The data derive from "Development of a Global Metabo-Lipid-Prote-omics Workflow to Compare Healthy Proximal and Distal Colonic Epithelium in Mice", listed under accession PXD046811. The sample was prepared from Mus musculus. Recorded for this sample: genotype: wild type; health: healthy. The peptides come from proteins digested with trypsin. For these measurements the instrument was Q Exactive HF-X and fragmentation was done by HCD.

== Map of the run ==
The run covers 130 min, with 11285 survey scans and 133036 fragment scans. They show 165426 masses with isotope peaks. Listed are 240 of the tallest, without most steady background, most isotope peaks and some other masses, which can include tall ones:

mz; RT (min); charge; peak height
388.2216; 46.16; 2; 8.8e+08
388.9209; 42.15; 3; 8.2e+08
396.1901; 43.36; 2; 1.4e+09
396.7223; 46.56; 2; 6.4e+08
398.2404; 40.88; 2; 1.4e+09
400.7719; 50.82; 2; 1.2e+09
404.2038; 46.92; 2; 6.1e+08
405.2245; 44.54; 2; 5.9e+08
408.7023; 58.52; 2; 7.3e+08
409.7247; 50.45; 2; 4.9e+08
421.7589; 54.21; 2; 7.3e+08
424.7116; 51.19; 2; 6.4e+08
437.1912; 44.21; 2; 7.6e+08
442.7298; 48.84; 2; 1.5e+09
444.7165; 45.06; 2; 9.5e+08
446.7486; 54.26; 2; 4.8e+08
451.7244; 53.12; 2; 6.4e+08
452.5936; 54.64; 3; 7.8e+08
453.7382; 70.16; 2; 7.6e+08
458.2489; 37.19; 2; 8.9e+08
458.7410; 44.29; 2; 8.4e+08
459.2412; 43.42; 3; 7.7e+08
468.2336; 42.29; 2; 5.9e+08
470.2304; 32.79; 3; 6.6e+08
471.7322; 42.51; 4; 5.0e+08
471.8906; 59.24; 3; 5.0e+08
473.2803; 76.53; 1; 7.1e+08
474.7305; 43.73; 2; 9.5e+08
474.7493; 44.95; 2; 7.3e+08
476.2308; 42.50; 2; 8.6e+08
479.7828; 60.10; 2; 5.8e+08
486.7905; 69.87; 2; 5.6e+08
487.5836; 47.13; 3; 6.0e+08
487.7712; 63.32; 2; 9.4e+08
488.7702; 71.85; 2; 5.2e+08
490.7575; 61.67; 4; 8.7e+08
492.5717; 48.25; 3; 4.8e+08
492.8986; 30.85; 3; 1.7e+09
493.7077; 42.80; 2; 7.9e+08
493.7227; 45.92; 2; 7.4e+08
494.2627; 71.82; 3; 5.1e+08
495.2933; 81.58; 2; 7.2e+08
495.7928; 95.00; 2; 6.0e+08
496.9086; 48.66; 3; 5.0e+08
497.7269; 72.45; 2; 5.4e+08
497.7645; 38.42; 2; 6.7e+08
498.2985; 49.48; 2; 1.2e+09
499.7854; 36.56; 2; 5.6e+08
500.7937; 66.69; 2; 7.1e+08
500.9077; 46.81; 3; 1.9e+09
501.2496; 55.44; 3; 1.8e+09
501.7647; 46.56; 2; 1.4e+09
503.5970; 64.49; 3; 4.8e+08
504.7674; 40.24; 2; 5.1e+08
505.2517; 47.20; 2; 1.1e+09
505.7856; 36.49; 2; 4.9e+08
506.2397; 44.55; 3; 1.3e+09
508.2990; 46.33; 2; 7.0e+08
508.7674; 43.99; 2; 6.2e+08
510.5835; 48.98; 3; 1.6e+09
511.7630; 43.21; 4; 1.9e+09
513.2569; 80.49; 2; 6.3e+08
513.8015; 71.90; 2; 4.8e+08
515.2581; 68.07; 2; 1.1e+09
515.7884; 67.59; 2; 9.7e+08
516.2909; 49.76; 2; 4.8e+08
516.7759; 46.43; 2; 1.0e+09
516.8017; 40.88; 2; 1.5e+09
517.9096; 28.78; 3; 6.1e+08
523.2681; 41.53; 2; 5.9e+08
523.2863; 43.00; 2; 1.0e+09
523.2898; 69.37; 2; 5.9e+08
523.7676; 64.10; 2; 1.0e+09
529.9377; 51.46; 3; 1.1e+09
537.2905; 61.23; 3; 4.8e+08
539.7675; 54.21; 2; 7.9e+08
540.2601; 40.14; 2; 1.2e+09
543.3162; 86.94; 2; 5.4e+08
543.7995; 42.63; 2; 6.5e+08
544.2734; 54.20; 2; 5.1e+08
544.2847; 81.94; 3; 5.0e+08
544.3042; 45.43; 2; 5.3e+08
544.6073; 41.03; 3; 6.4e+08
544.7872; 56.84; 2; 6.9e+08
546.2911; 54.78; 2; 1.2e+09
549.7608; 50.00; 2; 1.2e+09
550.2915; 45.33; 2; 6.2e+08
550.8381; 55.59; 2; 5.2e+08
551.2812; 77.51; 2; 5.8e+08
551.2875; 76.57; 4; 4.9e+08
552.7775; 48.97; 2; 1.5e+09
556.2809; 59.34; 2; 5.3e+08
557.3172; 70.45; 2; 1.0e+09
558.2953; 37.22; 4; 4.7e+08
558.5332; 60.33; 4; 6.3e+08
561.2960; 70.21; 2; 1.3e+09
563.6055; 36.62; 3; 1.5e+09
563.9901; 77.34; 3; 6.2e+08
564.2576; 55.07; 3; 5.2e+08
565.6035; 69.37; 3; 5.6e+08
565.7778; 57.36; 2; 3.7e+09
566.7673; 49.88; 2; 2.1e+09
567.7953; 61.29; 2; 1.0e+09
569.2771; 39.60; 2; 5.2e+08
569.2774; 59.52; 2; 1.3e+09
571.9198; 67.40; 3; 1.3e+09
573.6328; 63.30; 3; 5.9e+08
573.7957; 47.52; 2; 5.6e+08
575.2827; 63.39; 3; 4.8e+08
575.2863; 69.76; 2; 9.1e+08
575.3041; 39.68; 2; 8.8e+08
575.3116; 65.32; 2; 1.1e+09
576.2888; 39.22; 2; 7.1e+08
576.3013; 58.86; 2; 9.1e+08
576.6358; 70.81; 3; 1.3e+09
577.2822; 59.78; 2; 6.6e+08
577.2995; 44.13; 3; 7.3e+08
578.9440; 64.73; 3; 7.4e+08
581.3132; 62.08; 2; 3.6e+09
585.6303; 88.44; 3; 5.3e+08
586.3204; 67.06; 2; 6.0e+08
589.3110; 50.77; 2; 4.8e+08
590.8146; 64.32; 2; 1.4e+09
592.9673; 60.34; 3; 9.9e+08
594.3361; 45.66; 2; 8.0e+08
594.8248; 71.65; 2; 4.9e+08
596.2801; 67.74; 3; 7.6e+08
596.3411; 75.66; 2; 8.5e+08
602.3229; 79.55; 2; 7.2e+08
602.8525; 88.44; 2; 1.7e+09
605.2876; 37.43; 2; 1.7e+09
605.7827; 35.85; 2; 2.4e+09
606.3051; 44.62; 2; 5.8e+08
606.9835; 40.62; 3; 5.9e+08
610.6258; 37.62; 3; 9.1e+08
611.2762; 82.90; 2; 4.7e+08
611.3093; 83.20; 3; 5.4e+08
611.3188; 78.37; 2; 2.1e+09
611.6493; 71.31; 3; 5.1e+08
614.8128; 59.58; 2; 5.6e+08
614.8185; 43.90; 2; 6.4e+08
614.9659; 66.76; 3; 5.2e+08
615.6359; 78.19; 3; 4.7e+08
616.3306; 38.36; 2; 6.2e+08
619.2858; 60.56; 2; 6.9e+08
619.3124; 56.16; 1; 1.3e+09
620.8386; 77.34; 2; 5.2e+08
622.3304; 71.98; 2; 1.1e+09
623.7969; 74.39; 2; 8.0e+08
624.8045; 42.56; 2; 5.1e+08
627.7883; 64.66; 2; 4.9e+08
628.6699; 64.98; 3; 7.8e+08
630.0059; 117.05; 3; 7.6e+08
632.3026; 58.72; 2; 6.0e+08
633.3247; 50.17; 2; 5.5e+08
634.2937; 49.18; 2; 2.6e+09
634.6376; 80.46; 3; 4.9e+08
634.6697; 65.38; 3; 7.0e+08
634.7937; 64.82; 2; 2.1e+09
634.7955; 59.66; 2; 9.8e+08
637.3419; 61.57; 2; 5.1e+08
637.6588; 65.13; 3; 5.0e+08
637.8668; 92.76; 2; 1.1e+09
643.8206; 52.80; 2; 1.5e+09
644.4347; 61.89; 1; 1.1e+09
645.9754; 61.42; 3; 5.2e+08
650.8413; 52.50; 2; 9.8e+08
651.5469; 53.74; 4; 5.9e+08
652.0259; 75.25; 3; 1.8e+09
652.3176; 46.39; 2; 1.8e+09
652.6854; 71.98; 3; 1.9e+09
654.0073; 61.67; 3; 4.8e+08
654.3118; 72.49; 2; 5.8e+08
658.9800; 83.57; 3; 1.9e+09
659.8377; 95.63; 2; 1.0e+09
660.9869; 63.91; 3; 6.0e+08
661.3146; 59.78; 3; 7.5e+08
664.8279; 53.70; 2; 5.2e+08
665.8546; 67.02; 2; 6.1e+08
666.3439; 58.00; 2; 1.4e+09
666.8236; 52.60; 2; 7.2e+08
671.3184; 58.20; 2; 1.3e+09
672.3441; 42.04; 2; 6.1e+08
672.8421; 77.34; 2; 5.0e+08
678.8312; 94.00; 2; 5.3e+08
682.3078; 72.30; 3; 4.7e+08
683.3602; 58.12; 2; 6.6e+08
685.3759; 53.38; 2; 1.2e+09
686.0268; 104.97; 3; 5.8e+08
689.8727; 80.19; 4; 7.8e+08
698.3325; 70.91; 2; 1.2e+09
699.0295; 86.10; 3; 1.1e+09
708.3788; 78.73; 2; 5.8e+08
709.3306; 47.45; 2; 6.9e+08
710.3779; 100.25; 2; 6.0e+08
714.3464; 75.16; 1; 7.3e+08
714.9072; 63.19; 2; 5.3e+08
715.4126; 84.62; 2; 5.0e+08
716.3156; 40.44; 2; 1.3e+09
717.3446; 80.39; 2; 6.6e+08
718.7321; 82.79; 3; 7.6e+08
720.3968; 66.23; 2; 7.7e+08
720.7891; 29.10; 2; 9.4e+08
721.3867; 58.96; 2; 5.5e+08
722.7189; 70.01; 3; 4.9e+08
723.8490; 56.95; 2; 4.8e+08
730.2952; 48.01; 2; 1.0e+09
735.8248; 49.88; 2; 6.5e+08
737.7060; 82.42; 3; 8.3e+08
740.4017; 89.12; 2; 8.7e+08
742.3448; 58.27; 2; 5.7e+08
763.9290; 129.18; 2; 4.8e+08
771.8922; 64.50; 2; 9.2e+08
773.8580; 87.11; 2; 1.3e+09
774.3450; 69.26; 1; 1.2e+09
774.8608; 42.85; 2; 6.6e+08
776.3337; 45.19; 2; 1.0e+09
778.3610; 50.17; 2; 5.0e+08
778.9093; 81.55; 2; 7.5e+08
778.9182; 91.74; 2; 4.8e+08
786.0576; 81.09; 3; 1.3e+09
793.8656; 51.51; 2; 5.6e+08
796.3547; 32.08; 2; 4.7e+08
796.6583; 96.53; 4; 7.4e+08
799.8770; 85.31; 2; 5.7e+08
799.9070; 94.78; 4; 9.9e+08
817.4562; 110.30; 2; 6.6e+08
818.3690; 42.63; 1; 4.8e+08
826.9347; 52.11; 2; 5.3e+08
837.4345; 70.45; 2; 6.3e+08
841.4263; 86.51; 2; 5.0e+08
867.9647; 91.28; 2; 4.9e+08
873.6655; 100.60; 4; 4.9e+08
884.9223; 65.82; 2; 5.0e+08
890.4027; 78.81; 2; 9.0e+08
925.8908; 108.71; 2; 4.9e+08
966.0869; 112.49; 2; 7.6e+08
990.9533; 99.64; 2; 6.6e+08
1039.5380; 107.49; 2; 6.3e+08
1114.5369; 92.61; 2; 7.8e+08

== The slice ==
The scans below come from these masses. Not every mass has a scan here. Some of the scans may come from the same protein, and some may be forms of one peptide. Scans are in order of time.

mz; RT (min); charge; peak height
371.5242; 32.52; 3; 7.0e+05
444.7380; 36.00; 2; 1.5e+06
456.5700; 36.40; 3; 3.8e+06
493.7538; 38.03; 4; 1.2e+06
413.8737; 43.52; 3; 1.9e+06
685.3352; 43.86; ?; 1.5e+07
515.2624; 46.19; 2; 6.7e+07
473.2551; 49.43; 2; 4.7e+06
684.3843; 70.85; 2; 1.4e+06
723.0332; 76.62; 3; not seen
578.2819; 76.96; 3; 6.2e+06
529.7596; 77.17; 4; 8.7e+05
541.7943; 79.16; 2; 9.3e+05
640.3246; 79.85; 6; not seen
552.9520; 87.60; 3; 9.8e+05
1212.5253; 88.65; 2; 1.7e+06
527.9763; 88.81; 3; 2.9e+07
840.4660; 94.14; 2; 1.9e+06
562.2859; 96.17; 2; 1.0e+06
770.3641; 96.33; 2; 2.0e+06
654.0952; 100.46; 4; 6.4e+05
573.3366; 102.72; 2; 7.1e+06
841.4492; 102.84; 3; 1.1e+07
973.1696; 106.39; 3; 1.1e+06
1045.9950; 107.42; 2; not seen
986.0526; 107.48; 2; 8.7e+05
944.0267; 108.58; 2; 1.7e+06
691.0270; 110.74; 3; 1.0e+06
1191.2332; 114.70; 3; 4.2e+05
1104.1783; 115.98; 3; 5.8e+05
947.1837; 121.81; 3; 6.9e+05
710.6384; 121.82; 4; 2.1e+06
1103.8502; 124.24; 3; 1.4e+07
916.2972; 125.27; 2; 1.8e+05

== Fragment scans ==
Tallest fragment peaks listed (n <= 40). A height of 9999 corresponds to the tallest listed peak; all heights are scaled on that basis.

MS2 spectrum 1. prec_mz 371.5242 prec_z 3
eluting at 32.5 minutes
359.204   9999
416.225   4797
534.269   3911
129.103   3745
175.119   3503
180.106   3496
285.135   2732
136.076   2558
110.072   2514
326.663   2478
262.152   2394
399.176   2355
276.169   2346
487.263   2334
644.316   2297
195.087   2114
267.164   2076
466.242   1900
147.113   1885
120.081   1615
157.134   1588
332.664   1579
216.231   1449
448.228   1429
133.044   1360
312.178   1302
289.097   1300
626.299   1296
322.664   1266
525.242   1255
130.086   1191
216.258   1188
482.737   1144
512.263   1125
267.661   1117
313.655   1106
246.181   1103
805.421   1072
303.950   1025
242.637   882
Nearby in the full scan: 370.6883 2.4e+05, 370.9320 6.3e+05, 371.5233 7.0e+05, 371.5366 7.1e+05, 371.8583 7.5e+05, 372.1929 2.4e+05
Annotated peaks: {"175.119": "y1 +R", "262.152": "y2 +S", "359.204": "y3 +P", "180.106": "y3^2", "416.225": "y4 +G", "487.263": "y5 +A", "285.135": "b2 +FH", "399.176": "b3 +N", "512.263": "b4 +L", "626.299": "b5 +N", "313.655": "b5^2", "110.072": "H immonium", "120.081": "F immonium"}
Sequence: FHNLNAGPSR
ID confidence: 0.99
Competing matches: nothing close
Protein: Glycerol-3-phosphate dehydrogenase, mitochondrial (Gpd2, Q64521)

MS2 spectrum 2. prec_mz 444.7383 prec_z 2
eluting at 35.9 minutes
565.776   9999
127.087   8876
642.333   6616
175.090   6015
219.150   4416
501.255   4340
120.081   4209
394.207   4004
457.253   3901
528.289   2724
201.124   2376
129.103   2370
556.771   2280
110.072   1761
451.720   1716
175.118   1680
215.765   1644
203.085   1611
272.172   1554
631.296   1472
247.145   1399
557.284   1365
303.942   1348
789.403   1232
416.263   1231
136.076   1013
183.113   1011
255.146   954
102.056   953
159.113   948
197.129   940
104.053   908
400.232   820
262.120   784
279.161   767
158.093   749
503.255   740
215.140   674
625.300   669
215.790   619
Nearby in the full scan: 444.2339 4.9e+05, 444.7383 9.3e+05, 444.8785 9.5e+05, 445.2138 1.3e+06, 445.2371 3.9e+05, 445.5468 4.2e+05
Annotated peaks: {"175.118": "y1 +R", "272.172": "y2 +P", "400.232": "y4 +GA", "457.253": "y5 +G", "528.289": "y6 +A", "642.333": "y7 +N", "789.403": "y8 +F", "247.145": "b2 +VF", "158.093": "y1-NH3", "255.146": "y2-NH3", "625.300": "y7-NH3", "219.150": "a2", "120.081": "F immonium"}
Sequence: VFNAGGAPR
ID confidence: 0.99
Competing matches: nothing close
Protein: Multifunctional protein CAD (Cad, B2RQC6)

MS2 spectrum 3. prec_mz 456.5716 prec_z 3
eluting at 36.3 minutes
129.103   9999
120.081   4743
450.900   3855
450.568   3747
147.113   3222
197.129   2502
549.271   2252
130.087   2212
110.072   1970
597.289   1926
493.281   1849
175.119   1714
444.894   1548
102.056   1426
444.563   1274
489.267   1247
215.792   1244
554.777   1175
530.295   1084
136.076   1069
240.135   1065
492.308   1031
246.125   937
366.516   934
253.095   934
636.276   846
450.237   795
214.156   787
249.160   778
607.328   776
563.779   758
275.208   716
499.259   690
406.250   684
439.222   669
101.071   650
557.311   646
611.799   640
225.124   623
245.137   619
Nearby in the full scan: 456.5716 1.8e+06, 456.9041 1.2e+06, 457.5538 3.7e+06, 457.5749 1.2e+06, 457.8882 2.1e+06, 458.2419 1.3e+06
Annotated peaks: {"147.113": "y1 +K", "275.208": "y2 +K", "406.250": "y3 +M", "493.281": "y4 +S", "607.328": "y5 +N", "499.259": "y8^2 +KDF", "563.779": "y9^2 +E", "129.103": "y1-H2O", "130.087": "y1-NH3", "554.777": "y9-H2O^2", "225.124": "b2-NH3", "597.289": "b5-NH3", "101.071": "a1", "214.156": "a2", "450.568": "parent-H2O^3", "450.900": "parent-NH3^3", "102.056": "E immonium", "120.081": "F immonium"}
Sequence: QLEKDFNSMKK
ID confidence: 0.99
Competing matches: nothing close
Protein: Large ribosomal subunit protein uL3 (Rpl3, P27659)

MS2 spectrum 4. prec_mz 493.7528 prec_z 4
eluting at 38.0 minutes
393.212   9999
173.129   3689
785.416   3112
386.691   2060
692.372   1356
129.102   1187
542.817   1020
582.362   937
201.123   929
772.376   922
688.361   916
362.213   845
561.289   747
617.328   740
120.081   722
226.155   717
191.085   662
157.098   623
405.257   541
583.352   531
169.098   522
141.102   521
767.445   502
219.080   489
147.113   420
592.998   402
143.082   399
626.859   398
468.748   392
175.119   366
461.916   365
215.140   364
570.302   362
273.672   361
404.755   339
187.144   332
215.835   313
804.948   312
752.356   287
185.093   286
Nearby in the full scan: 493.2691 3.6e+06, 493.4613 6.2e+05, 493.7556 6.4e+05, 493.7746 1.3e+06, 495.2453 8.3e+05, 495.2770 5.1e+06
Annotated peaks: {"147.113": "y1 +K", "468.748": "y8^2", "561.289": "y11^2 +GGA", "185.093": "b2 +SP", "752.356": "b7", "129.102": "y1-H2O", "157.098": "a2"}
Sequence: SPHTTEVVGGAPQHEQIGK
ID confidence: 0.90
Competing matches: nothing close
Protein: Integrin alpha-4 (Itga4, Q00651)

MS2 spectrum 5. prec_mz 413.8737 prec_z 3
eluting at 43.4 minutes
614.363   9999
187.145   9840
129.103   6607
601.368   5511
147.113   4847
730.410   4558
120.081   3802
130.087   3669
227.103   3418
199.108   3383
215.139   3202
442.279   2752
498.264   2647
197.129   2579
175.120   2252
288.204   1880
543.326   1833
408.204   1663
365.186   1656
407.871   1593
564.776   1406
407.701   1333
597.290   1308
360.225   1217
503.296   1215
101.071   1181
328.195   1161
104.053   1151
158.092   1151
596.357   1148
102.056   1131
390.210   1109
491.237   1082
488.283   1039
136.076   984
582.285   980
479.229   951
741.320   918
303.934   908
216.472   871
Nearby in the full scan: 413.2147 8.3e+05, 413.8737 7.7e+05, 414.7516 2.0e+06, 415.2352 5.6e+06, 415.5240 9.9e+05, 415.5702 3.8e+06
Compared with scan 3, this peptide measures about 128.09 Da lighter. Recurring here: that scan's y1. Shifted by that mass: that scan's y4 to 365.186 (y3 here), y5 to 479.229 (y4 here).
Annotated peaks: {"147.113": "y1 +K", "365.186": "y3 +SM", "479.229": "y4 +N", "741.320": "y6 +DF", "129.103": "y1-H2O", "130.087": "y1-NH3", "597.290": "b5-NH3", "101.071": "a1", "407.871": "parent-H2O^3", "408.204": "parent-NH3^3", "102.056": "E immonium", "104.053": "M immonium", "120.081": "F immonium"}
Sequence: QLEKDFNSMK
ID confidence: 0.90
Competing matches: nothing close
Protein: Large ribosomal subunit protein uL3 (Rpl3, P27659)

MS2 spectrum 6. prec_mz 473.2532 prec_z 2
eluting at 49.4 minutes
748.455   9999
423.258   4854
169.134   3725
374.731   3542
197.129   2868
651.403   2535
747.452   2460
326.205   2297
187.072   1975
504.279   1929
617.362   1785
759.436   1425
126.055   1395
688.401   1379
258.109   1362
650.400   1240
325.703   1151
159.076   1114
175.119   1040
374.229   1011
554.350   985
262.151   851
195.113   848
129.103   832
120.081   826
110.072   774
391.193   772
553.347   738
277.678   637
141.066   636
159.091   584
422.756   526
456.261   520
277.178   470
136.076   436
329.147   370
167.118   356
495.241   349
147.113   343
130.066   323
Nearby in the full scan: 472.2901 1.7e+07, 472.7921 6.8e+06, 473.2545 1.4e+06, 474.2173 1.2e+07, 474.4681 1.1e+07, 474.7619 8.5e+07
Annotated peaks: {"175.119": "y1 +R", "262.151": "y2 +S", "391.193": "y3 +E", "504.279": "y4 +L", "617.362": "y5 +L", "688.401": "y6 +A", "759.436": "y7 +A", "187.072": "b2 +GE", "258.109": "b3 +A", "329.147": "b4 +A", "159.076": "a2"}
Sequence: GEAALLESR
ID confidence: 0.99
Competing matches: nothing close
Protein: Meprin A subunit alpha (Mep1a, P28825)

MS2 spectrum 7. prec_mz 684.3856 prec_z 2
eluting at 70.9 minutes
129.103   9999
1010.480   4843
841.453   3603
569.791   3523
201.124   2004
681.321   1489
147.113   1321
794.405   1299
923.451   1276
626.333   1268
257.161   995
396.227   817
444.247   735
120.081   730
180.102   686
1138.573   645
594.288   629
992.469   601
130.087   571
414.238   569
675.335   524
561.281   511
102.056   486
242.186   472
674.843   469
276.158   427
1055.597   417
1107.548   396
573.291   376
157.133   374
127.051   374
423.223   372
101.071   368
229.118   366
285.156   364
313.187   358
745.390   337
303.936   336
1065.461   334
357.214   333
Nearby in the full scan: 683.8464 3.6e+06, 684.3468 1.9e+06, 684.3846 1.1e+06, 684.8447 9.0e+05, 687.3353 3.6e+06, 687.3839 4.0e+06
Annotated peaks: {"841.453": "y7", "1055.597": "y9 +TL", "313.187": "b3 +AIQ", "414.238": "b4 +T", "396.227": "b4-H2O", "157.133": "a2", "101.071": "Q immonium", "102.056": "E immonium"}
Sequence: AIQTLPEALQQR
ID confidence: 0.60
Competing matches: nothing close
Protein: Carbohydrate sulfotransferase 4 (Chst4, Q9R1I1), if the peptide is right
Apparently also in the isolation window: DLKSELSGNFEK [z=2] - y1 147.113, b2 229.118, y2 276.158, b3 357.214, y3 423.223, b4 444.247, b5 573.291, y5 594.288, y6 681.321, y7 794.405, y8 923.451, y9 1010.480, y10 1138.573

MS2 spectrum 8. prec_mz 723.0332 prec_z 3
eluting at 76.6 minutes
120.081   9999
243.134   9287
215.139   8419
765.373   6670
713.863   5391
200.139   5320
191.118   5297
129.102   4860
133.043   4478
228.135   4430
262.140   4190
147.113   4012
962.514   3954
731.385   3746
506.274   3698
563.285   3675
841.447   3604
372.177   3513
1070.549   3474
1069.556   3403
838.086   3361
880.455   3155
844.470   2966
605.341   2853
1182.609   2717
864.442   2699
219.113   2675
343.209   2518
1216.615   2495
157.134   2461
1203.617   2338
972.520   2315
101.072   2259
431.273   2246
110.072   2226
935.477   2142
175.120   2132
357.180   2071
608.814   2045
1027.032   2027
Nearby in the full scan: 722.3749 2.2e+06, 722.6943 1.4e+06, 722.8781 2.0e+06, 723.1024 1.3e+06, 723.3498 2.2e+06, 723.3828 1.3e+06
Annotated peaks: {"175.120": "y1 +R", "343.209": "y3 +PA", "506.274": "y4 +Y", "605.341": "y5 +V", "765.373": "y6 +C[Carbamidomethyl]", "864.442": "y7 +V", "935.477": "y8 +A", "157.134": "a2", "133.043": "C(cam) immonium"}
Sequence: ALNMDDKGITTAAVC[Carbamidomethyl]VYPAR selected as M+1
ID confidence: 0.90
Competing matches: nothing close
Protein: Deoxyribose-phosphate aldolase (Dera, Q91YP3)

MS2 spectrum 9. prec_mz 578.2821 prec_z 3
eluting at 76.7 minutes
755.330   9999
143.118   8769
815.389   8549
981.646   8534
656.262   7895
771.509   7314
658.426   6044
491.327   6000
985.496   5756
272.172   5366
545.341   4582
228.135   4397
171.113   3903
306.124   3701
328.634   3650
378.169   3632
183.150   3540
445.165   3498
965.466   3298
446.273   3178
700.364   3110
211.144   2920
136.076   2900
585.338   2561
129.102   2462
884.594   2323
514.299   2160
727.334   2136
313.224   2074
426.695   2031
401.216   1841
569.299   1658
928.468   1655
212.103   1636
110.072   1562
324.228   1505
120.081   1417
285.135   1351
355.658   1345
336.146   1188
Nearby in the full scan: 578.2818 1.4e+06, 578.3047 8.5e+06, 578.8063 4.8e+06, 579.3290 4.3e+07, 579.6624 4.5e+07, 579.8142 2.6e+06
Annotated peaks: {"928.468": "y7", "727.334": "b12-H2O^2", "110.072": "H immonium", "120.081": "F immonium", "136.076": "Y immonium"}
Sequence: HPEAQLEYFIQDSR
ID confidence: 0.60
Competing matches: nothing close
Protein: Malonate--CoA ligase ACSF3, mitochondrial (Acsf3, Q3URE1), if the peptide is right

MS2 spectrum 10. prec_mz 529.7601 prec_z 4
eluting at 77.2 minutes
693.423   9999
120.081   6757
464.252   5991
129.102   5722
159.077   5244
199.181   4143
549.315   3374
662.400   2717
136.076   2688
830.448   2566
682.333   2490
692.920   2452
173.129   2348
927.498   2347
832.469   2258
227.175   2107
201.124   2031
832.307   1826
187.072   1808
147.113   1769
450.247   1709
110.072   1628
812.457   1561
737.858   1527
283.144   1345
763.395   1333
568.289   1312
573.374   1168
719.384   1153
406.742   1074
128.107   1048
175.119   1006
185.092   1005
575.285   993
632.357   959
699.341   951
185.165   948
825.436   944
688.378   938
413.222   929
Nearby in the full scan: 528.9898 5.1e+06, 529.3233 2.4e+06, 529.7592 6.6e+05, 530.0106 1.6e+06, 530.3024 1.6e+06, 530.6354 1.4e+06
Annotated peaks: {"147.113": "y1 +K", "688.378": "y6", "825.436": "y7 +H", "413.222": "y7^2", "568.289": "y9^2 +FY", "682.333": "y11^2 +PM", "187.072": "b2 +DA", "129.102": "y1-H2O", "737.858": "y12-NH3^2", "159.077": "a2", "110.072": "H immonium", "120.081": "F immonium", "136.076": "Y immonium"}
Sequence: DAFYKQPMFYHLGHFSK
ID confidence: 0.90
Competing matches: nothing close
Protein: Lysosomal acid glucosylceramidase (Gba1, P17439)

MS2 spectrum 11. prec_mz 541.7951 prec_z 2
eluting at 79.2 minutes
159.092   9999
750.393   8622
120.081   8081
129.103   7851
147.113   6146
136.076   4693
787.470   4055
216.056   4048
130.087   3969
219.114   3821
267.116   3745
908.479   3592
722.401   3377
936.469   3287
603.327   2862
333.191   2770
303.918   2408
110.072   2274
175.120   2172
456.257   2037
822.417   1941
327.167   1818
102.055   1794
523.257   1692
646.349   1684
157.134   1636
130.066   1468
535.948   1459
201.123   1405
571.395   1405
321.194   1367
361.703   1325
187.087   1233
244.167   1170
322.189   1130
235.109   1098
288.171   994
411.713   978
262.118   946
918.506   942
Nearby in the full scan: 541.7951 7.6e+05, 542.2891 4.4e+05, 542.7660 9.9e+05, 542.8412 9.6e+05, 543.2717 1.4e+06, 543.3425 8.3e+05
Annotated peaks: {"147.113": "y1 +K", "333.191": "y2 +W", "456.257": "b4", "603.327": "b5 +F", "750.393": "b6 +F", "936.469": "b7 +W", "129.103": "y1-H2O", "130.087": "y1-NH3", "157.134": "a2", "722.401": "a6", "908.479": "a7", "120.081": "F immonium", "159.092": "W immonium"}
Sequence: AIRDFFWK
ID confidence: 0.98
Competing matches: nothing close
Protein: Deoxyribose-phosphate aldolase (Dera, Q91YP3)

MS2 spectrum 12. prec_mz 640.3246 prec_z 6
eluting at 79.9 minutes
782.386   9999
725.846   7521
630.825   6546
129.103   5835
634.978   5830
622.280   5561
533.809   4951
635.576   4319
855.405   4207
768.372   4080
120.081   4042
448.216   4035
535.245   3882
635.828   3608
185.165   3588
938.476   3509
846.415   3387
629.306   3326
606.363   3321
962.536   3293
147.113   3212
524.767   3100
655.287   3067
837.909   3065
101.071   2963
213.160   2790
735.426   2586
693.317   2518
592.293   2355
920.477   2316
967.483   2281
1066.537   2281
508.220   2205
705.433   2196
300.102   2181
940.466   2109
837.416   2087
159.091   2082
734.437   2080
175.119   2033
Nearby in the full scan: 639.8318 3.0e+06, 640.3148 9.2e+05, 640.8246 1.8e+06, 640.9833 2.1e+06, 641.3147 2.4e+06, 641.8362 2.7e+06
Annotated peaks: {"175.119": "y1 +R", "448.216": "y4 +GTD", "535.245": "y5 +S", "622.280": "y6 +S", "693.317": "y7 +A", "920.477": "b15^2", "101.071": "Q immonium", "120.081": "F immonium", "159.091": "W immonium"}
Sequence: LKLHSFESHKDEIFQVQWSPHNETILASSGTDR
ID confidence: 0.60
Competing matches: nothing close
Protein: Histone-binding protein RBBP4 (Rbbp4, Q60972), if the peptide is right

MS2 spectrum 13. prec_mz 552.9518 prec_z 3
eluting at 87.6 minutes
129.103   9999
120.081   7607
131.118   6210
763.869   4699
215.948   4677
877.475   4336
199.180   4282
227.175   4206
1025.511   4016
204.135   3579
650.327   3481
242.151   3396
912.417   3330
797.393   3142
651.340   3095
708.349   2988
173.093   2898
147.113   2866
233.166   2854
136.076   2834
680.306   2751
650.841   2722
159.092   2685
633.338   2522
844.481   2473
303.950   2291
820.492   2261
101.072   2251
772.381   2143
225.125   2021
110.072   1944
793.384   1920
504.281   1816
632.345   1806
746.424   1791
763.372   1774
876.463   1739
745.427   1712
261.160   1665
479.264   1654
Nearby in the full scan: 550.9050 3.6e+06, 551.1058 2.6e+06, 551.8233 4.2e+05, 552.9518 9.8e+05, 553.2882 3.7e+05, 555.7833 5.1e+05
Annotated peaks: {"147.113": "y1 +K", "204.135": "y2 +G", "479.264": "y4 +FQ", "650.327": "y6 +GN", "797.393": "y7 +F", "912.417": "y8 +D", "1025.511": "y9 +L", "650.841": "y11^2 +FK", "708.349": "y12^2 +D", "772.381": "y13^2 +Q", "242.151": "b2 +LQ", "632.345": "b5 +DFK", "745.427": "b6 +L", "129.103": "y1-H2O", "763.372": "y13-H2O^2", "763.869": "y13-NH3^2", "225.125": "b2-NH3", "504.281": "internal DFKL", "101.072": "Q immonium", "120.081": "F immonium", "651.340": "y11^2 M+1"}
Sequence: LQDFKLDFGNFQGK
ID confidence: 0.99
Competing matches: nothing close
Protein: Gamma-glutamylcyclotransferase (Ggct, Q9D7X8)

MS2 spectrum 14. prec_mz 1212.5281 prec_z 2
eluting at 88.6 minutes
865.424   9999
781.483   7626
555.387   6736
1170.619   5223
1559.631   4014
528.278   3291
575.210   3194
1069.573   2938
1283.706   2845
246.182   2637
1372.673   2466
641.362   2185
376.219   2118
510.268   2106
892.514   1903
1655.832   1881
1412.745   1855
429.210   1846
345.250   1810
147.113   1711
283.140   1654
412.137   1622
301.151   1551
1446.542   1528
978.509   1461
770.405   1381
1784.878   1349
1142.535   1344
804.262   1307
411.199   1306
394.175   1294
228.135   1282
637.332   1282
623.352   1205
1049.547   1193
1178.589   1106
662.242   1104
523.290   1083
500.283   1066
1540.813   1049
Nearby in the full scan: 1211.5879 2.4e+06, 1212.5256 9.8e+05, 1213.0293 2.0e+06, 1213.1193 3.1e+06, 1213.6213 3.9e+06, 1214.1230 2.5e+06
Annotated peaks: {"147.113": "y1 +K", "376.219": "y3 +TQ", "523.290": "y4 +F", "637.332": "y5 +N", "865.424": "y7 +PM", "978.509": "y8 +L", "1049.547": "y9 +A", "1178.589": "y10 +E", "1372.673": "y12 +GH", "575.210": "b5", "662.242": "b6 +S", "1446.542": "b13", "1559.631": "b14 +L", "804.262": "b7-H2O"}
Sequence: [Gln->pyro-Glu]-QGDQYSC[Carbamidomethyl]MVGHEALPMNFTQK
ID confidence: 0.99
Competing matches: nothing close
Protein: Igh protein (Igh, Q58E61)
Apparently also in the isolation window: GGSVQVLEDQELTC[Carbamidomethyl]QPEPLVVK [z=2] - y2 246.182, b4 301.151, y3 345.250, b5 429.210, b6 528.278, y5 555.387, b7 641.362, b8 770.405, y7 781.483, y9 1069.573, b11 1142.535, y10 1170.619, y11 1283.706, y12 1412.745, y13 1540.813, y14 1655.832, y15 1784.878

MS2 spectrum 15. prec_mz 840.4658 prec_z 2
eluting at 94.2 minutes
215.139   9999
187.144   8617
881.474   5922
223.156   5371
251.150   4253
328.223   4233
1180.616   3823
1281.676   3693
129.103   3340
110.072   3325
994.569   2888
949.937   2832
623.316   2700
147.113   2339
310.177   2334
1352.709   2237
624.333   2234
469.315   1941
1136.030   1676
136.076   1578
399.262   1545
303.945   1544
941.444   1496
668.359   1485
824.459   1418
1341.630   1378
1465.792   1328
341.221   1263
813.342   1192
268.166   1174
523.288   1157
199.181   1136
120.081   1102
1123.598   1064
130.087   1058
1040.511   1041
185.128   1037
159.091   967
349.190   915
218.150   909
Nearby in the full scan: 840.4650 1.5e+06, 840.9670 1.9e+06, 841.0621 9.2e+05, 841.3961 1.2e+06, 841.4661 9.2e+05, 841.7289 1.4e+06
Annotated peaks: {"147.113": "y1 +K", "310.177": "y2 +Y", "523.288": "y4 +NV", "624.333": "y5 +T", "824.459": "y7 +SL", "881.474": "y8 +G", "1123.598": "y10 +EL", "1180.616": "y11 +G", "1281.676": "y12 +T", "1352.709": "y13 +A", "1465.792": "y14 +L", "215.139": "b2 +TI", "328.223": "b3 +L", "399.262": "b4 +A", "129.103": "y1-H2O", "130.087": "y1-NH3", "668.359": "b7-H2O", "187.144": "a2", "185.128": "internal LA", "136.076": "Y immonium"}
Sequence: TILATGELGSLTNVYK
ID confidence: 0.99
Competing matches: nothing close
Protein: Deoxyribose-phosphate aldolase (Dera, Q91YP3)

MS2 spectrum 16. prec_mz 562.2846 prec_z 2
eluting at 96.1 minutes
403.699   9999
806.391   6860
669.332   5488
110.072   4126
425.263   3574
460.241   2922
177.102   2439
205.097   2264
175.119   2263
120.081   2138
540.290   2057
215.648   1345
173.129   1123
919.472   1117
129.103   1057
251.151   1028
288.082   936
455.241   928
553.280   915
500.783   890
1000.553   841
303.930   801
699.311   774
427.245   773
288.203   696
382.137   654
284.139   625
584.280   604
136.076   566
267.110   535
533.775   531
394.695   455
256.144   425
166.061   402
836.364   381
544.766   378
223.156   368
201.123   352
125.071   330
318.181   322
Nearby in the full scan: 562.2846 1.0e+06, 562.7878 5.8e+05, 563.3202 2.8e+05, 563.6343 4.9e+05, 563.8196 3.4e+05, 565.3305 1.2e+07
Annotated peaks: {"175.119": "y1 +R", "288.203": "y2 +L", "425.263": "y3 +H", "540.290": "y4 +D", "669.332": "y5 +E", "806.391": "y6 +H", "403.699": "y6^2", "919.472": "y7 +I", "460.241": "y7^2", "533.775": "y8^2 +F", "205.097": "b2 +GF", "318.181": "b3 +I", "455.241": "b4 +H", "584.280": "b5 +E", "699.311": "b6 +D", "836.364": "b7 +H", "394.695": "y6-H2O^2", "177.102": "a2", "427.245": "a4", "553.280": "parent-H2O^2", "223.156": "internal IH-CO", "251.151": "internal IH", "267.110": "internal HE", "382.137": "internal HED", "110.072": "H immonium", "120.081": "F immonium"}
Sequence: GFIHEDHLR
ID confidence: 0.99
Competing matches: nothing close
Protein: Myosin regulatory light polypeptide 9 (Myl9, Q9CQ19)

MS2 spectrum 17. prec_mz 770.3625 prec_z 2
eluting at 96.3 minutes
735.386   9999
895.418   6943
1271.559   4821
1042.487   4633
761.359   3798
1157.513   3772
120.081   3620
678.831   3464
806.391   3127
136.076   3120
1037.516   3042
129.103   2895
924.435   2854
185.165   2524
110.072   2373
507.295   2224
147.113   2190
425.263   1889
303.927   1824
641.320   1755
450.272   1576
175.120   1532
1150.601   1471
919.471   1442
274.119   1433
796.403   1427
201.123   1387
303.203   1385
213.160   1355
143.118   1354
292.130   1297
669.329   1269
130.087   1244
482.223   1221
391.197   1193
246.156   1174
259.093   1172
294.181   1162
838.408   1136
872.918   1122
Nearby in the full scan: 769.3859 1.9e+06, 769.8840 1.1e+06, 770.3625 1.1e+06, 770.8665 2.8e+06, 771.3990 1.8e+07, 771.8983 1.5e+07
Compared with scan 16, this peptide measures about 416.16 Da heavier. The peaks in common include scan 16's y1, y3, y5, y6 and y7.
Annotated peaks: {"175.120": "y1 +R", "425.263": "y3 +HL", "669.329": "y5 +ED", "806.391": "y6 +H", "919.471": "y7 +I", "641.320": "y11^2", "259.093": "b2 +EE", "761.359": "parent-H2O^2", "274.119": "internal SGF-H2O", "292.130": "internal SGF", "110.072": "H immonium", "120.081": "F immonium"}
Sequence: EEASGFIHEDHLR
ID confidence: 0.99
Competing matches: nothing close
Protein: Myosin regulatory light polypeptide 9 (Myl9, Q9CQ19)

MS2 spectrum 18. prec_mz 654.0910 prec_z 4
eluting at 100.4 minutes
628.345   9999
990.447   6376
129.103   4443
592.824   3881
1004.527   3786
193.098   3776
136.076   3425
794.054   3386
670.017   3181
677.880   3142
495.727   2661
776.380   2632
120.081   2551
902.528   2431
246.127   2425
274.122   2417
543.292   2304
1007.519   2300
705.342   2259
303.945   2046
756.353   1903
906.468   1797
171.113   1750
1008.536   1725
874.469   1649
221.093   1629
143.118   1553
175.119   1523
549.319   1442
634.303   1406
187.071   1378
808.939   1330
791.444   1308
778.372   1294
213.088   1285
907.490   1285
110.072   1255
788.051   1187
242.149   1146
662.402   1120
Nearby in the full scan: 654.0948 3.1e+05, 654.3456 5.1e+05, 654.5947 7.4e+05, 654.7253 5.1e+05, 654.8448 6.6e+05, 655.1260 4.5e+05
Annotated peaks: {"175.119": "y1 +R", "778.372": "y6", "990.447": "y8 +PD", "495.727": "y8^2", "543.292": "b10^2", "592.824": "b11^2 +V", "628.345": "b12^2 +A", "677.880": "b13^2 +V", "110.072": "H immonium"}
Sequence: HLLAHPSITDVAVIGVPDMTWGQR
ID confidence: 0.90
Competing matches: nothing close
Protein: Malonate--CoA ligase ACSF3, mitochondrial (Acsf3, Q3URE1)

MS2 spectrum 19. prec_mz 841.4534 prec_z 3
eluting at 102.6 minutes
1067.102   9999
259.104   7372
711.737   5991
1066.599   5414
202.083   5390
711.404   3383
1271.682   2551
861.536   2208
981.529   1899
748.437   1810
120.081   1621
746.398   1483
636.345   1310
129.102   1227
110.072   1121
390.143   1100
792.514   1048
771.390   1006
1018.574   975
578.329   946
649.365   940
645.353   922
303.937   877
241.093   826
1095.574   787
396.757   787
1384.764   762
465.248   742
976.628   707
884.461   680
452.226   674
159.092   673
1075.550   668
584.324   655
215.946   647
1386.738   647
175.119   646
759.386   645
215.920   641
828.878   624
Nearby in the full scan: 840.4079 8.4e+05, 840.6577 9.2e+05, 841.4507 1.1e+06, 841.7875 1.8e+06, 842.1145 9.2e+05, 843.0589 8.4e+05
Annotated peaks: {"175.119": "y1 +R", "771.390": "y6", "981.529": "y8 +PI", "1095.574": "y9 +N", "792.514": "b7", "396.757": "b7^2", "976.628": "b9 +LA", "110.072": "H immonium", "120.081": "F immonium"}
Sequence: NRIPVVLLAC[Carbamidomethyl]GSFNPITNMHLR
ID confidence: 0.90
Competing matches: nothing close
Protein: Nicotinamide/nicotinic acid mononucleotide adenylyltransferase 3 (Nmnat3, Q99JR6)
Apparently also in the isolation window: NSGMPPGAAAIAVLPVTLDTPMNRK [z=3] - b2 202.083, b3 259.104, b4 390.143, y5 645.353, y6 746.398, y9 1075.550, y11 1271.682, y12 1384.764

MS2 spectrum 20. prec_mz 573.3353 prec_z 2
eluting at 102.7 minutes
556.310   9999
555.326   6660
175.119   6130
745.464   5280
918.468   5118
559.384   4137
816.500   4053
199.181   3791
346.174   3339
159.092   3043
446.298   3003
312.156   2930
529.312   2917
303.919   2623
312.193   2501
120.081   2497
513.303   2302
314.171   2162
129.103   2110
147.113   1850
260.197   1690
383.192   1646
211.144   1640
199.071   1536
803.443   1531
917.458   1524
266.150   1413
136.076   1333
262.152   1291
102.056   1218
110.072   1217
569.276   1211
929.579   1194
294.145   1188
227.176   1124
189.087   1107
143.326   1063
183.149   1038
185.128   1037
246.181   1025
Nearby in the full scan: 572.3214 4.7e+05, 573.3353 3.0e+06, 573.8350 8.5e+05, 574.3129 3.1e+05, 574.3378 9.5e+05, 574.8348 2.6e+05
Annotated peaks: {"147.113": "y1 +K", "246.181": "y2 +V", "446.298": "y4 +SL", "559.384": "y5 +L", "745.464": "y6 +W", "816.500": "y7 +A", "929.579": "y8 +L", "129.103": "y1-H2O", "199.071": "b2-H2O", "312.156": "b3-H2O", "383.192": "b4-H2O", "569.276": "b5-H2O", "102.056": "a1", "189.087": "a2", "159.092": "W immonium"}
Sequence: ESLAWLSLVK
ID confidence: 0.99
Competing matches: nothing close
Protein: Deoxyribose-phosphate aldolase (Dera, Q91YP3)

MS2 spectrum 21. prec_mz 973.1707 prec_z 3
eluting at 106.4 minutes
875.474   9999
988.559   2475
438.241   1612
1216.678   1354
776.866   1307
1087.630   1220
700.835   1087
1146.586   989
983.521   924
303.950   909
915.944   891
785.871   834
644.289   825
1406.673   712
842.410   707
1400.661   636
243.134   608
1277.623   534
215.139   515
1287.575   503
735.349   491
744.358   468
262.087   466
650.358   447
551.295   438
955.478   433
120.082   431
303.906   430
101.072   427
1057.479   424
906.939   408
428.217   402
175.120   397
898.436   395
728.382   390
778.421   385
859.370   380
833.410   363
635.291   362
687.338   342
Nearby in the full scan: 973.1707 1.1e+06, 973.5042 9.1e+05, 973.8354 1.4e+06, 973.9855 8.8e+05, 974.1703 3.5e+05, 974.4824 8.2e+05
Annotated peaks: {"175.120": "y1 +R", "551.295": "y4 +YNV", "650.358": "y5 +V", "778.421": "y6 +Q", "875.474": "y7 +P", "438.241": "y7^2", "988.559": "y8 +L", "1087.630": "y9 +V", "1216.678": "y10 +E", "262.087": "b2 +TC[Carbamidomethyl]", "1057.479": "b10", "1287.575": "b12 +TE", "644.289": "b12^2", "1400.661": "b13 +L", "700.835": "b13^2", "744.358": "b14^2 +S", "915.944": "b17^2 +TLE", "635.291": "b12-H2O^2", "735.349": "b14-H2O^2", "785.871": "b15-H2O^2", "842.410": "b16-H2O^2", "906.939": "b17-H2O^2", "215.139": "internal TL", "243.134": "internal EL", "101.072": "Q immonium", "120.082": "F immonium"}
Sequence: TC[Carbamidomethyl]QALAAHGFTELSTLEVLPQVYNVR
ID confidence: 0.99
Competing matches: nothing close
Protein: tRNA (adenine(58)-N(1))-methyltransferase catalytic subunit TRMT61A (Trmt61a, Q80XC2)
Apparently also in the isolation window: IAQDLEMYGINYFEIK [z=2] - b4 428.217, y8 983.521, y9 1146.586, y10 1277.623, y11 1406.673

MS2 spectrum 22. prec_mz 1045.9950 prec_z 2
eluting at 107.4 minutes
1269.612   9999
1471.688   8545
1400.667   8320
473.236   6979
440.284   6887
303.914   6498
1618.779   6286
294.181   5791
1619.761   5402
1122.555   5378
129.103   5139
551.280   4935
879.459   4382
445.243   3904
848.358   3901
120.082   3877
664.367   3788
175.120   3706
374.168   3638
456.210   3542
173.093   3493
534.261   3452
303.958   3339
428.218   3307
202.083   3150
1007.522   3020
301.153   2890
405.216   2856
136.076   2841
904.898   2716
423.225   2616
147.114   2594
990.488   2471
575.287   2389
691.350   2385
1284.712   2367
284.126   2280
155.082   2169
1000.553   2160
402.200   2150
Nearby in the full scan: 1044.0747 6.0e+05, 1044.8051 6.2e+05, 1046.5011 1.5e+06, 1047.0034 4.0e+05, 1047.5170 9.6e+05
Annotated peaks: {"147.114": "y1 +K", "294.181": "y2 +F", "423.225": "y3 +E", "551.280": "y4 +Q", "664.367": "y5 +I", "879.459": "y7 +SQ", "1007.522": "y8 +Q", "1122.555": "y9 +D", "1269.612": "y10 +F", "1400.667": "y11 +M", "1471.688": "y12 +A", "1618.779": "y13 +F", "173.093": "b2 +AT", "374.168": "b4 +SN", "473.236": "b5 +V", "691.350": "b7 +FA", "129.103": "y1-H2O", "405.216": "y3-H2O", "534.261": "y4-NH3", "990.488": "y8-NH3", "155.082": "b2-H2O", "456.210": "b5-NH3", "445.243": "a5", "202.083": "internal SN", "301.153": "internal SNV", "402.200": "internal TSNV", "120.082": "F immonium"}
Sequence: ATSNVFAMFDQSQIQEFK
ID confidence: 0.99
Competing matches: nothing close
Protein: Myosin regulatory light polypeptide 9 (Myl9, Q9CQ19) (or a close relative)

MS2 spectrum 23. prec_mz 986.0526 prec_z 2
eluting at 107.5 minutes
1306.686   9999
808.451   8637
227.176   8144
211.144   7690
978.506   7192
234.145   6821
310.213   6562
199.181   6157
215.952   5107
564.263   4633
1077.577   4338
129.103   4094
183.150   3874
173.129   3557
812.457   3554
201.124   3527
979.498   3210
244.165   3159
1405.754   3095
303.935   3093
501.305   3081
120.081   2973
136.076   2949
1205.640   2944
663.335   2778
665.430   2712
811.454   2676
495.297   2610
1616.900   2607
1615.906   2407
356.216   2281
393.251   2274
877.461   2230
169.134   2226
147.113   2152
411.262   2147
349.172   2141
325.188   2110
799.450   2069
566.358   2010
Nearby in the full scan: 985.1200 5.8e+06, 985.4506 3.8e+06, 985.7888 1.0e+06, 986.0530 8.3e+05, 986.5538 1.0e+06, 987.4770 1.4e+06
Annotated peaks: {"147.113": "y1 +K", "234.145": "y2 +S", "349.172": "y3 +N[Deamidated]", "564.263": "y5 +NT", "663.335": "y6 +V", "877.461": "y8 +TL", "978.506": "y9 +T", "1077.577": "y10 +V", "1205.640": "y11 +Q", "1306.686": "y12 +T", "1405.754": "y13 +V", "1615.906": "y15 +PL", "808.451": "y15^2", "227.176": "b2 +LL", "356.216": "b3 +E", "566.358": "b5 +PL", "665.430": "b6 +V", "129.103": "y1-H2O", "799.450": "y15-H2O^2", "199.181": "a2", "173.129": "internal VT-CO", "183.150": "internal PL-CO", "201.124": "internal VT", "211.144": "internal PL", "310.213": "internal PLV", "411.262": "internal PLVT", "1616.900": "y15 M+1"}
Sequence: LLEPLVTQVTTLVNTN[Deamidated]SK
ID confidence: 0.98
Competing matches: nothing close
Protein: Catenin alpha-1 (Ctnna1, P26231)

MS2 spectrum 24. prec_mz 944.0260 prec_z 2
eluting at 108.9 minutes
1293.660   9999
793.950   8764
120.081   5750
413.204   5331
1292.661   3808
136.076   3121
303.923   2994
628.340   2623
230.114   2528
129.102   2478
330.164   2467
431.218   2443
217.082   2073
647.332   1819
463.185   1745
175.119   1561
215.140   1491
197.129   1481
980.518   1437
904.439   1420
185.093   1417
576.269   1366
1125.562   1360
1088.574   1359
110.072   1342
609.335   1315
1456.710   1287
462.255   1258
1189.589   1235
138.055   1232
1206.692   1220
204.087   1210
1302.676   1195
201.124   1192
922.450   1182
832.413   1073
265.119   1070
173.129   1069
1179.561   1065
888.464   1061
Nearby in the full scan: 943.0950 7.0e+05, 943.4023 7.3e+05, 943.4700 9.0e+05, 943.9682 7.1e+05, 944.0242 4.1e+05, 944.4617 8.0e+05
Annotated peaks: {"609.335": "y5", "980.518": "y9", "1206.692": "y11 +IL", "793.950": "y15^2", "230.114": "b2 +TQ", "129.102": "y1-H2O", "201.124": "y2-NH3", "120.081": "F immonium"}
Sequence: TQAPPSVILGVTNPFFAK
ID confidence: 0.90
Competing matches: nothing close
Protein: Protein DENND6A (Dennd6a, Q8BH65)

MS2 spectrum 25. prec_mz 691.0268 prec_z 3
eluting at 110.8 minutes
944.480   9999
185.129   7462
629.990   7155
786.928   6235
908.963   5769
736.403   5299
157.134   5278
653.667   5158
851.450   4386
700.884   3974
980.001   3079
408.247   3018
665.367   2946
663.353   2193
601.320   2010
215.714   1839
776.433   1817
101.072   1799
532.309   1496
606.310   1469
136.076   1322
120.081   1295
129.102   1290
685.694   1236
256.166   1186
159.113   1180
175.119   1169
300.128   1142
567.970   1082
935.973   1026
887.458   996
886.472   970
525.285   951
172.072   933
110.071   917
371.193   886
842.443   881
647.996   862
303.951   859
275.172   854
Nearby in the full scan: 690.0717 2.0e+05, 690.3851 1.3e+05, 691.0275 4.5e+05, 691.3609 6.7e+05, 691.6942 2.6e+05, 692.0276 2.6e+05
Annotated peaks: {"275.172": "y2 +QK", "532.309": "y5 +SAV", "663.353": "y6 +M", "776.433": "y7 +L", "886.472": "y15^2", "172.072": "b2 +NG", "300.128": "b3 +Q", "129.102": "y1-H2O", "887.458": "y8-NH3", "101.072": "Q immonium", "110.071": "H immonium", "120.081": "F immonium"}
Sequence: NGQVELHEFLQLMSAVQK
ID confidence: 0.90
Competing matches: nothing close
Protein: Glycerol-3-phosphate dehydrogenase, mitochondrial (Gpd2, Q64521)

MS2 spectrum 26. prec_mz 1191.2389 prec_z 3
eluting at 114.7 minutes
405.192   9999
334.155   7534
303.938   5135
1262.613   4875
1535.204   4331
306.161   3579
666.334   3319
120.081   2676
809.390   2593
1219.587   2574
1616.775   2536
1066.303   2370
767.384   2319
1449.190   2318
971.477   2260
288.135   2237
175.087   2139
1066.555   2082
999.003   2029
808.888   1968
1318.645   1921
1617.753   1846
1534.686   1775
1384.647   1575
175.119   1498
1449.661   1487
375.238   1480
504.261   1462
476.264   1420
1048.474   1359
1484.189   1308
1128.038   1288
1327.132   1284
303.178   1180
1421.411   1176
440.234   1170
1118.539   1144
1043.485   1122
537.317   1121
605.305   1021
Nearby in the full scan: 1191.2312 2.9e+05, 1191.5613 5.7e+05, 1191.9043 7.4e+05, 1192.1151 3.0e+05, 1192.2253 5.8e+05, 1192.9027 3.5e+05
Annotated peaks: {"175.119": "y1 +R", "303.178": "y2 +Q", "440.234": "y3 +H", "666.334": "y5 +PE", "767.384": "y6 +T", "971.477": "y8 +GF", "1616.775": "y13", "808.888": "y13^2", "1128.038": "y19^2", "1262.613": "y22^2 +PTA", "1327.132": "y23^2 +E", "1484.189": "y26^2 +AEN", "334.155": "b2 +FW", "405.192": "b3 +A", "504.261": "b4 +V", "605.305": "b5 +T", "1048.474": "b9", "1066.555": "y9-H2O", "1617.753": "b15-NH3", "306.161": "a2", "476.264": "a4", "120.081": "F immonium", "809.390": "y13^2 M+1"}
Sequence: FWAVTAENEPTAGLFTGYPFQC[Carbamidomethyl]LGFTPEHQR
ID confidence: 0.90
Competing matches: nothing close
Protein: Lysosomal acid glucosylceramidase (Gba1, P17439)

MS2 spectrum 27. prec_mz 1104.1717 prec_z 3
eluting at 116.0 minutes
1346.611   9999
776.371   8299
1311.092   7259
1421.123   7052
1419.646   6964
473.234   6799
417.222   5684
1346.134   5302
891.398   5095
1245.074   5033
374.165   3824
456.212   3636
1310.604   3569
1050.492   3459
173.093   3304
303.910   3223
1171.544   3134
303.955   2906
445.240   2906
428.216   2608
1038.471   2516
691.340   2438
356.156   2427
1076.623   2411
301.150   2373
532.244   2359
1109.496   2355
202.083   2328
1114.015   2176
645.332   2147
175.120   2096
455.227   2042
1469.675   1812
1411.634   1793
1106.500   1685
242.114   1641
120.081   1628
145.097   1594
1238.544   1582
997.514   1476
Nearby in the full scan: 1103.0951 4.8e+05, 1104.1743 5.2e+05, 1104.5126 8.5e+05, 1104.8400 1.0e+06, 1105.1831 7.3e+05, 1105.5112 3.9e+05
Relative to scan 22, the neutral mass is about 1219.52 Da heavier. The peaks in common include that scan's b2, b4, b5 and b7.
Annotated peaks: {"175.120": "y1 +R", "417.222": "y3 +QN", "532.244": "y4 +D", "645.332": "y5 +I", "776.371": "y6 +M", "891.398": "y7 +N[Deamidated]", "1038.471": "y8 +F", "1109.496": "y9 +A", "1238.544": "y10 +E", "1114.015": "y18^2", "1171.544": "y19^2 +D", "1245.074": "y20^2 +F", "1310.604": "y21^2 +M", "1346.134": "y22^2 +A", "1419.646": "y23^2 +F", "173.093": "b2 +AT", "374.165": "b4 +SN", "473.234": "b5 +V", "691.340": "b7 +FA", "242.114": "b3-H2O", "356.156": "b4-H2O", "455.227": "b5-H2O", "456.212": "b5-NH3", "145.097": "a2", "445.240": "a5", "202.083": "internal SN", "301.150": "internal SNV", "120.081": "F immonium"}
Sequence: ATSNVFAMFDQSQIQEFKEAFN[Deamidated]MIDQNR
ID confidence: 0.99
Competing matches: nothing close
Protein: Myosin regulatory light polypeptide 9 (Myl9, Q9CQ19) (or a close relative)

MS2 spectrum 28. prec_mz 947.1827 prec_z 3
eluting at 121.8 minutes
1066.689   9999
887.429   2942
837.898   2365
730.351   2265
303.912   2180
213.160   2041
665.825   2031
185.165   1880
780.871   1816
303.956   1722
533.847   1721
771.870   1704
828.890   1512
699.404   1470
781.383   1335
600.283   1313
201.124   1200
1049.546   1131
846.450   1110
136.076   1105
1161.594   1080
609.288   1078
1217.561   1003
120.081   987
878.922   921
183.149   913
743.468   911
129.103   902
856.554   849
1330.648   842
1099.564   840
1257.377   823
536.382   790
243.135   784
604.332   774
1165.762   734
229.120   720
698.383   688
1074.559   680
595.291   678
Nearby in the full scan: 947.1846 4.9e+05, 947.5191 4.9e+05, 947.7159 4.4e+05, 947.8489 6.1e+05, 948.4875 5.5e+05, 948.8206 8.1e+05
Annotated peaks: {"743.468": "y7", "856.554": "y8 +L", "1066.689": "y10 +PL", "533.847": "y10^2", "1165.762": "y11 +V", "1217.561": "b11", "609.288": "b11^2", "1330.648": "b12 +L", "665.825": "b12^2", "730.351": "b13^2 +E", "780.871": "b14^2 +T", "837.898": "b15^2 +N", "887.429": "b16^2 +V", "129.103": "y1-H2O", "201.124": "y2-NH3", "600.283": "b11-H2O^2", "771.870": "b14-H2O^2", "828.890": "b15-H2O^2", "878.922": "b16-NH3^2", "185.165": "internal LV-CO", "213.160": "internal LV", "243.135": "internal LE", "536.382": "internal PLLVL", "120.081": "F immonium"}
Sequence: KAVMDHVSDSFLETNVPLLVLIEAAK
ID confidence: 0.90
Competing matches: nothing close
Protein: Catenin alpha-1 (Ctnna1, P26231)

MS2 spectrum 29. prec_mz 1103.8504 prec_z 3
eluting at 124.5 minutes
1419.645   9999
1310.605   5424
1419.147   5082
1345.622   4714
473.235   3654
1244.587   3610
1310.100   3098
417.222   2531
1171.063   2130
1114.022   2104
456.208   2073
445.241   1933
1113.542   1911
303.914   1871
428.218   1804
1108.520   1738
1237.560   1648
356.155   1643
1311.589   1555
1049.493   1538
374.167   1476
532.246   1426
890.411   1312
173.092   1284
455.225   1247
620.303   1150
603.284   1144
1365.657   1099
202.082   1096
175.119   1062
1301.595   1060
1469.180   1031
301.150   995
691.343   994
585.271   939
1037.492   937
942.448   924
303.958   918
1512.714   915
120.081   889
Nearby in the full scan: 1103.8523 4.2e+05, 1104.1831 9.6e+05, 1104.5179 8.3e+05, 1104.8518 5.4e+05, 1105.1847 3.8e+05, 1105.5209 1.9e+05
Against scan 27, this peptide measures about 0.96 Da lighter. The peaks in common include scan 27's b2, b4, b5, b7, y1, y3 and y4. Moved by the same mass, divided by the ion's charge: that scan's y8 to 1037.492, y9 to 1108.520, y10 to 1237.560, y18^2 to 1113.542, y19^2 to 1171.063.
Annotated peaks: {"175.119": "y1 +R", "417.222": "y3 +QN", "532.246": "y4 +D", "890.411": "y7 +NMI", "1037.492": "y8 +F", "1108.520": "y9 +A", "1237.560": "y10 +E", "1365.657": "y11 +K", "1512.714": "y12 +F", "1049.493": "y17^2", "1113.542": "y18^2 +Q", "1171.063": "y19^2 +D", "1244.587": "y20^2 +F", "1310.100": "y21^2 +M", "1345.622": "y22^2 +A", "1419.147": "y23^2 +F", "173.092": "b2 +AT", "374.167": "b4 +SN", "473.235": "b5 +V", "620.303": "b6 +F", "691.343": "b7 +A", "1301.595": "y21-NH3^2", "356.155": "b4-H2O", "455.225": "b5-H2O", "456.208": "b5-NH3", "603.284": "b6-NH3", "445.241": "a5", "202.082": "internal SN", "301.150": "internal SNV", "120.081": "F immonium", "1310.605": "y21^2 M+1", "1419.645": "y23^2 M+1"}
Sequence: ATSNVFAMFDQSQIQEFKEAFNMIDQNR
ID confidence: 0.99
Competing matches: nothing close
Protein: Myosin regulatory light polypeptide 9 (Myl9, Q9CQ19) (or a close relative)

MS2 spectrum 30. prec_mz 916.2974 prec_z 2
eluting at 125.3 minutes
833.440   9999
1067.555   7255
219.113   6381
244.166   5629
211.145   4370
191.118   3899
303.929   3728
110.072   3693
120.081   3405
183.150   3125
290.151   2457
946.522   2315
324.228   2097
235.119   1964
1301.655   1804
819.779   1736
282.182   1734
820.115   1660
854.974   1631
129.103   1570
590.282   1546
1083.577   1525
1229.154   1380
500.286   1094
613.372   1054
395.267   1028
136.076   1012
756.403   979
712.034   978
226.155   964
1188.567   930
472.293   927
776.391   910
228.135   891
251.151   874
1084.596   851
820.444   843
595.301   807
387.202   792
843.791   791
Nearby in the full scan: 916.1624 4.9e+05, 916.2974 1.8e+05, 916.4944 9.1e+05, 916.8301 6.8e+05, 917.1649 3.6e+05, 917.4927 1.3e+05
Annotated peaks: no assignments
Sequence: none found
Part of the spectrum fits: AFAPILPHLAEEVFQHIPYVTEPK [z=3] - b2 219.113, y2 244.166, b3 290.151, b4 387.202, b5 500.286, b6 613.372, y7 833.440, y8 946.522, y9 1083.577

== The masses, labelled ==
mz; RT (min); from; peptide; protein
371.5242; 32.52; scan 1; FHNLNAGPSR; Gpd2
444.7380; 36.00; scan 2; VFNAGGAPR; Cad
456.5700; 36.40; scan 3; QLEKDFNSMKK; Rpl3
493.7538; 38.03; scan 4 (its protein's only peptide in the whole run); SPHTTEVVGGAPQHEQIGK; Itga4 (rests on one peptide)
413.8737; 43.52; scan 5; QLEKDFNSMK; Rpl3
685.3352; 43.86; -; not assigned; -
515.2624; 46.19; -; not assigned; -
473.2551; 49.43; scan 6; GEAALLESR; Mep1a
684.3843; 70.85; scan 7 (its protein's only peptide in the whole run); AIQTLPEALQQR (uncertain); Chst4, if the peptide is right (rests on one peptide)
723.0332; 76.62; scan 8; ALNMDDKGITTAAVC[Carbamidomethyl]VYPAR selected as M+1; Dera
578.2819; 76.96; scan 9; HPEAQLEYFIQDSR (uncertain); Acsf3, if the peptide is right
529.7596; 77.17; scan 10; DAFYKQPMFYHLGHFSK; Gba1
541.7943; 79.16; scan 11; AIRDFFWK; Dera
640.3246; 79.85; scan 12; LKLHSFESHKDEIFQVQWSPHNETILASSGTDR (uncertain); Rbbp4, if the peptide is right
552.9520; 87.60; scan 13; LQDFKLDFGNFQGK; Ggct
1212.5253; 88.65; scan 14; [Gln->pyro-Glu]-QGDQYSC[Carbamidomethyl]MVGHEALPMNFTQK; Igh
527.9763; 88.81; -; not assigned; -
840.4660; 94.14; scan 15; TILATGELGSLTNVYK; Dera
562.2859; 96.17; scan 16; GFIHEDHLR; Myl9
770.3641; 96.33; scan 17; EEASGFIHEDHLR; Myl9
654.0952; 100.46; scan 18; HLLAHPSITDVAVIGVPDMTWGQR; Acsf3
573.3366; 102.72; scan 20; ESLAWLSLVK; Dera
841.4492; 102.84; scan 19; NRIPVVLLAC[Carbamidomethyl]GSFNPITNMHLR; Nmnat3
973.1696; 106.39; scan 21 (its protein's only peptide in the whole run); TC[Carbamidomethyl]QALAAHGFTELSTLEVLPQVYNVR; Trmt61a (rests on one peptide)
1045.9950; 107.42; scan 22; ATSNVFAMFDQSQIQEFK; Myl9 (or a close relative)
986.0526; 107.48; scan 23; LLEPLVTQVTTLVNTN[Deamidated]SK; Ctnna1
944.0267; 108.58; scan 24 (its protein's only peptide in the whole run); TQAPPSVILGVTNPFFAK; Dennd6a (rests on one peptide)
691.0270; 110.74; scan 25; NGQVELHEFLQLMSAVQK; Gpd2
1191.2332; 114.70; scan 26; FWAVTAENEPTAGLFTGYPFQC[Carbamidomethyl]LGFTPEHQR; Gba1
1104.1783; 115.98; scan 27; ATSNVFAMFDQSQIQEFKEAFN[Deamidated]MIDQNR; Myl9 (or a close relative)
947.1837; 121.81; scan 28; KAVMDHVSDSFLETNVPLLVLIEAAK; Ctnna1
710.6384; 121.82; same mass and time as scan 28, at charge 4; KAVMDHVSDSFLETNVPLLVLIEAAK; Ctnna1
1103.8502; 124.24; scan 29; ATSNVFAMFDQSQIQEFKEAFNMIDQNR; Myl9 (or a close relative)
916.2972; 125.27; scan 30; not assigned; -

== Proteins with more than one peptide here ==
- Scans 1 and 25: 2 peptides of Glycerol-3-phosphate dehydrogenase, mitochondrial (Gpd2, Q64521). These scans cover residues 454-463 and 676-693 of its 727 residues.
- Scans 3 and 5: 2 peptides of Large ribosomal subunit protein uL3 (Rpl3, P27659). These scans cover residues 145-155 of its 403 residues.
- Scans 8, 11, 15 and 20: 4 peptides of Deoxyribose-phosphate aldolase (Dera, Q91YP3). These scans cover residues 86-105, 189-204, 239-246 and 264-273 of its 318 residues.
- Scans 10 and 26: 2 peptides of Lysosomal acid glucosylceramidase (Gba1, P17439). These scans cover residues 246-276 and 427-443 of its 515 residues.
- Scans 16, 17, 22, 27 and 29: 4 peptides of Myosin regulatory light polypeptide 9 (Myl9, Q9CQ19). These scans cover residues 18-45 and 112-124 of its 172 residues. 2 of the peptides could also come from a close relative.
- Scans 23 and 28: 2 peptides of Catenin alpha-1 (Ctnna1, P26231). These scans cover residues 28-45 and 384-409 of its 906 residues.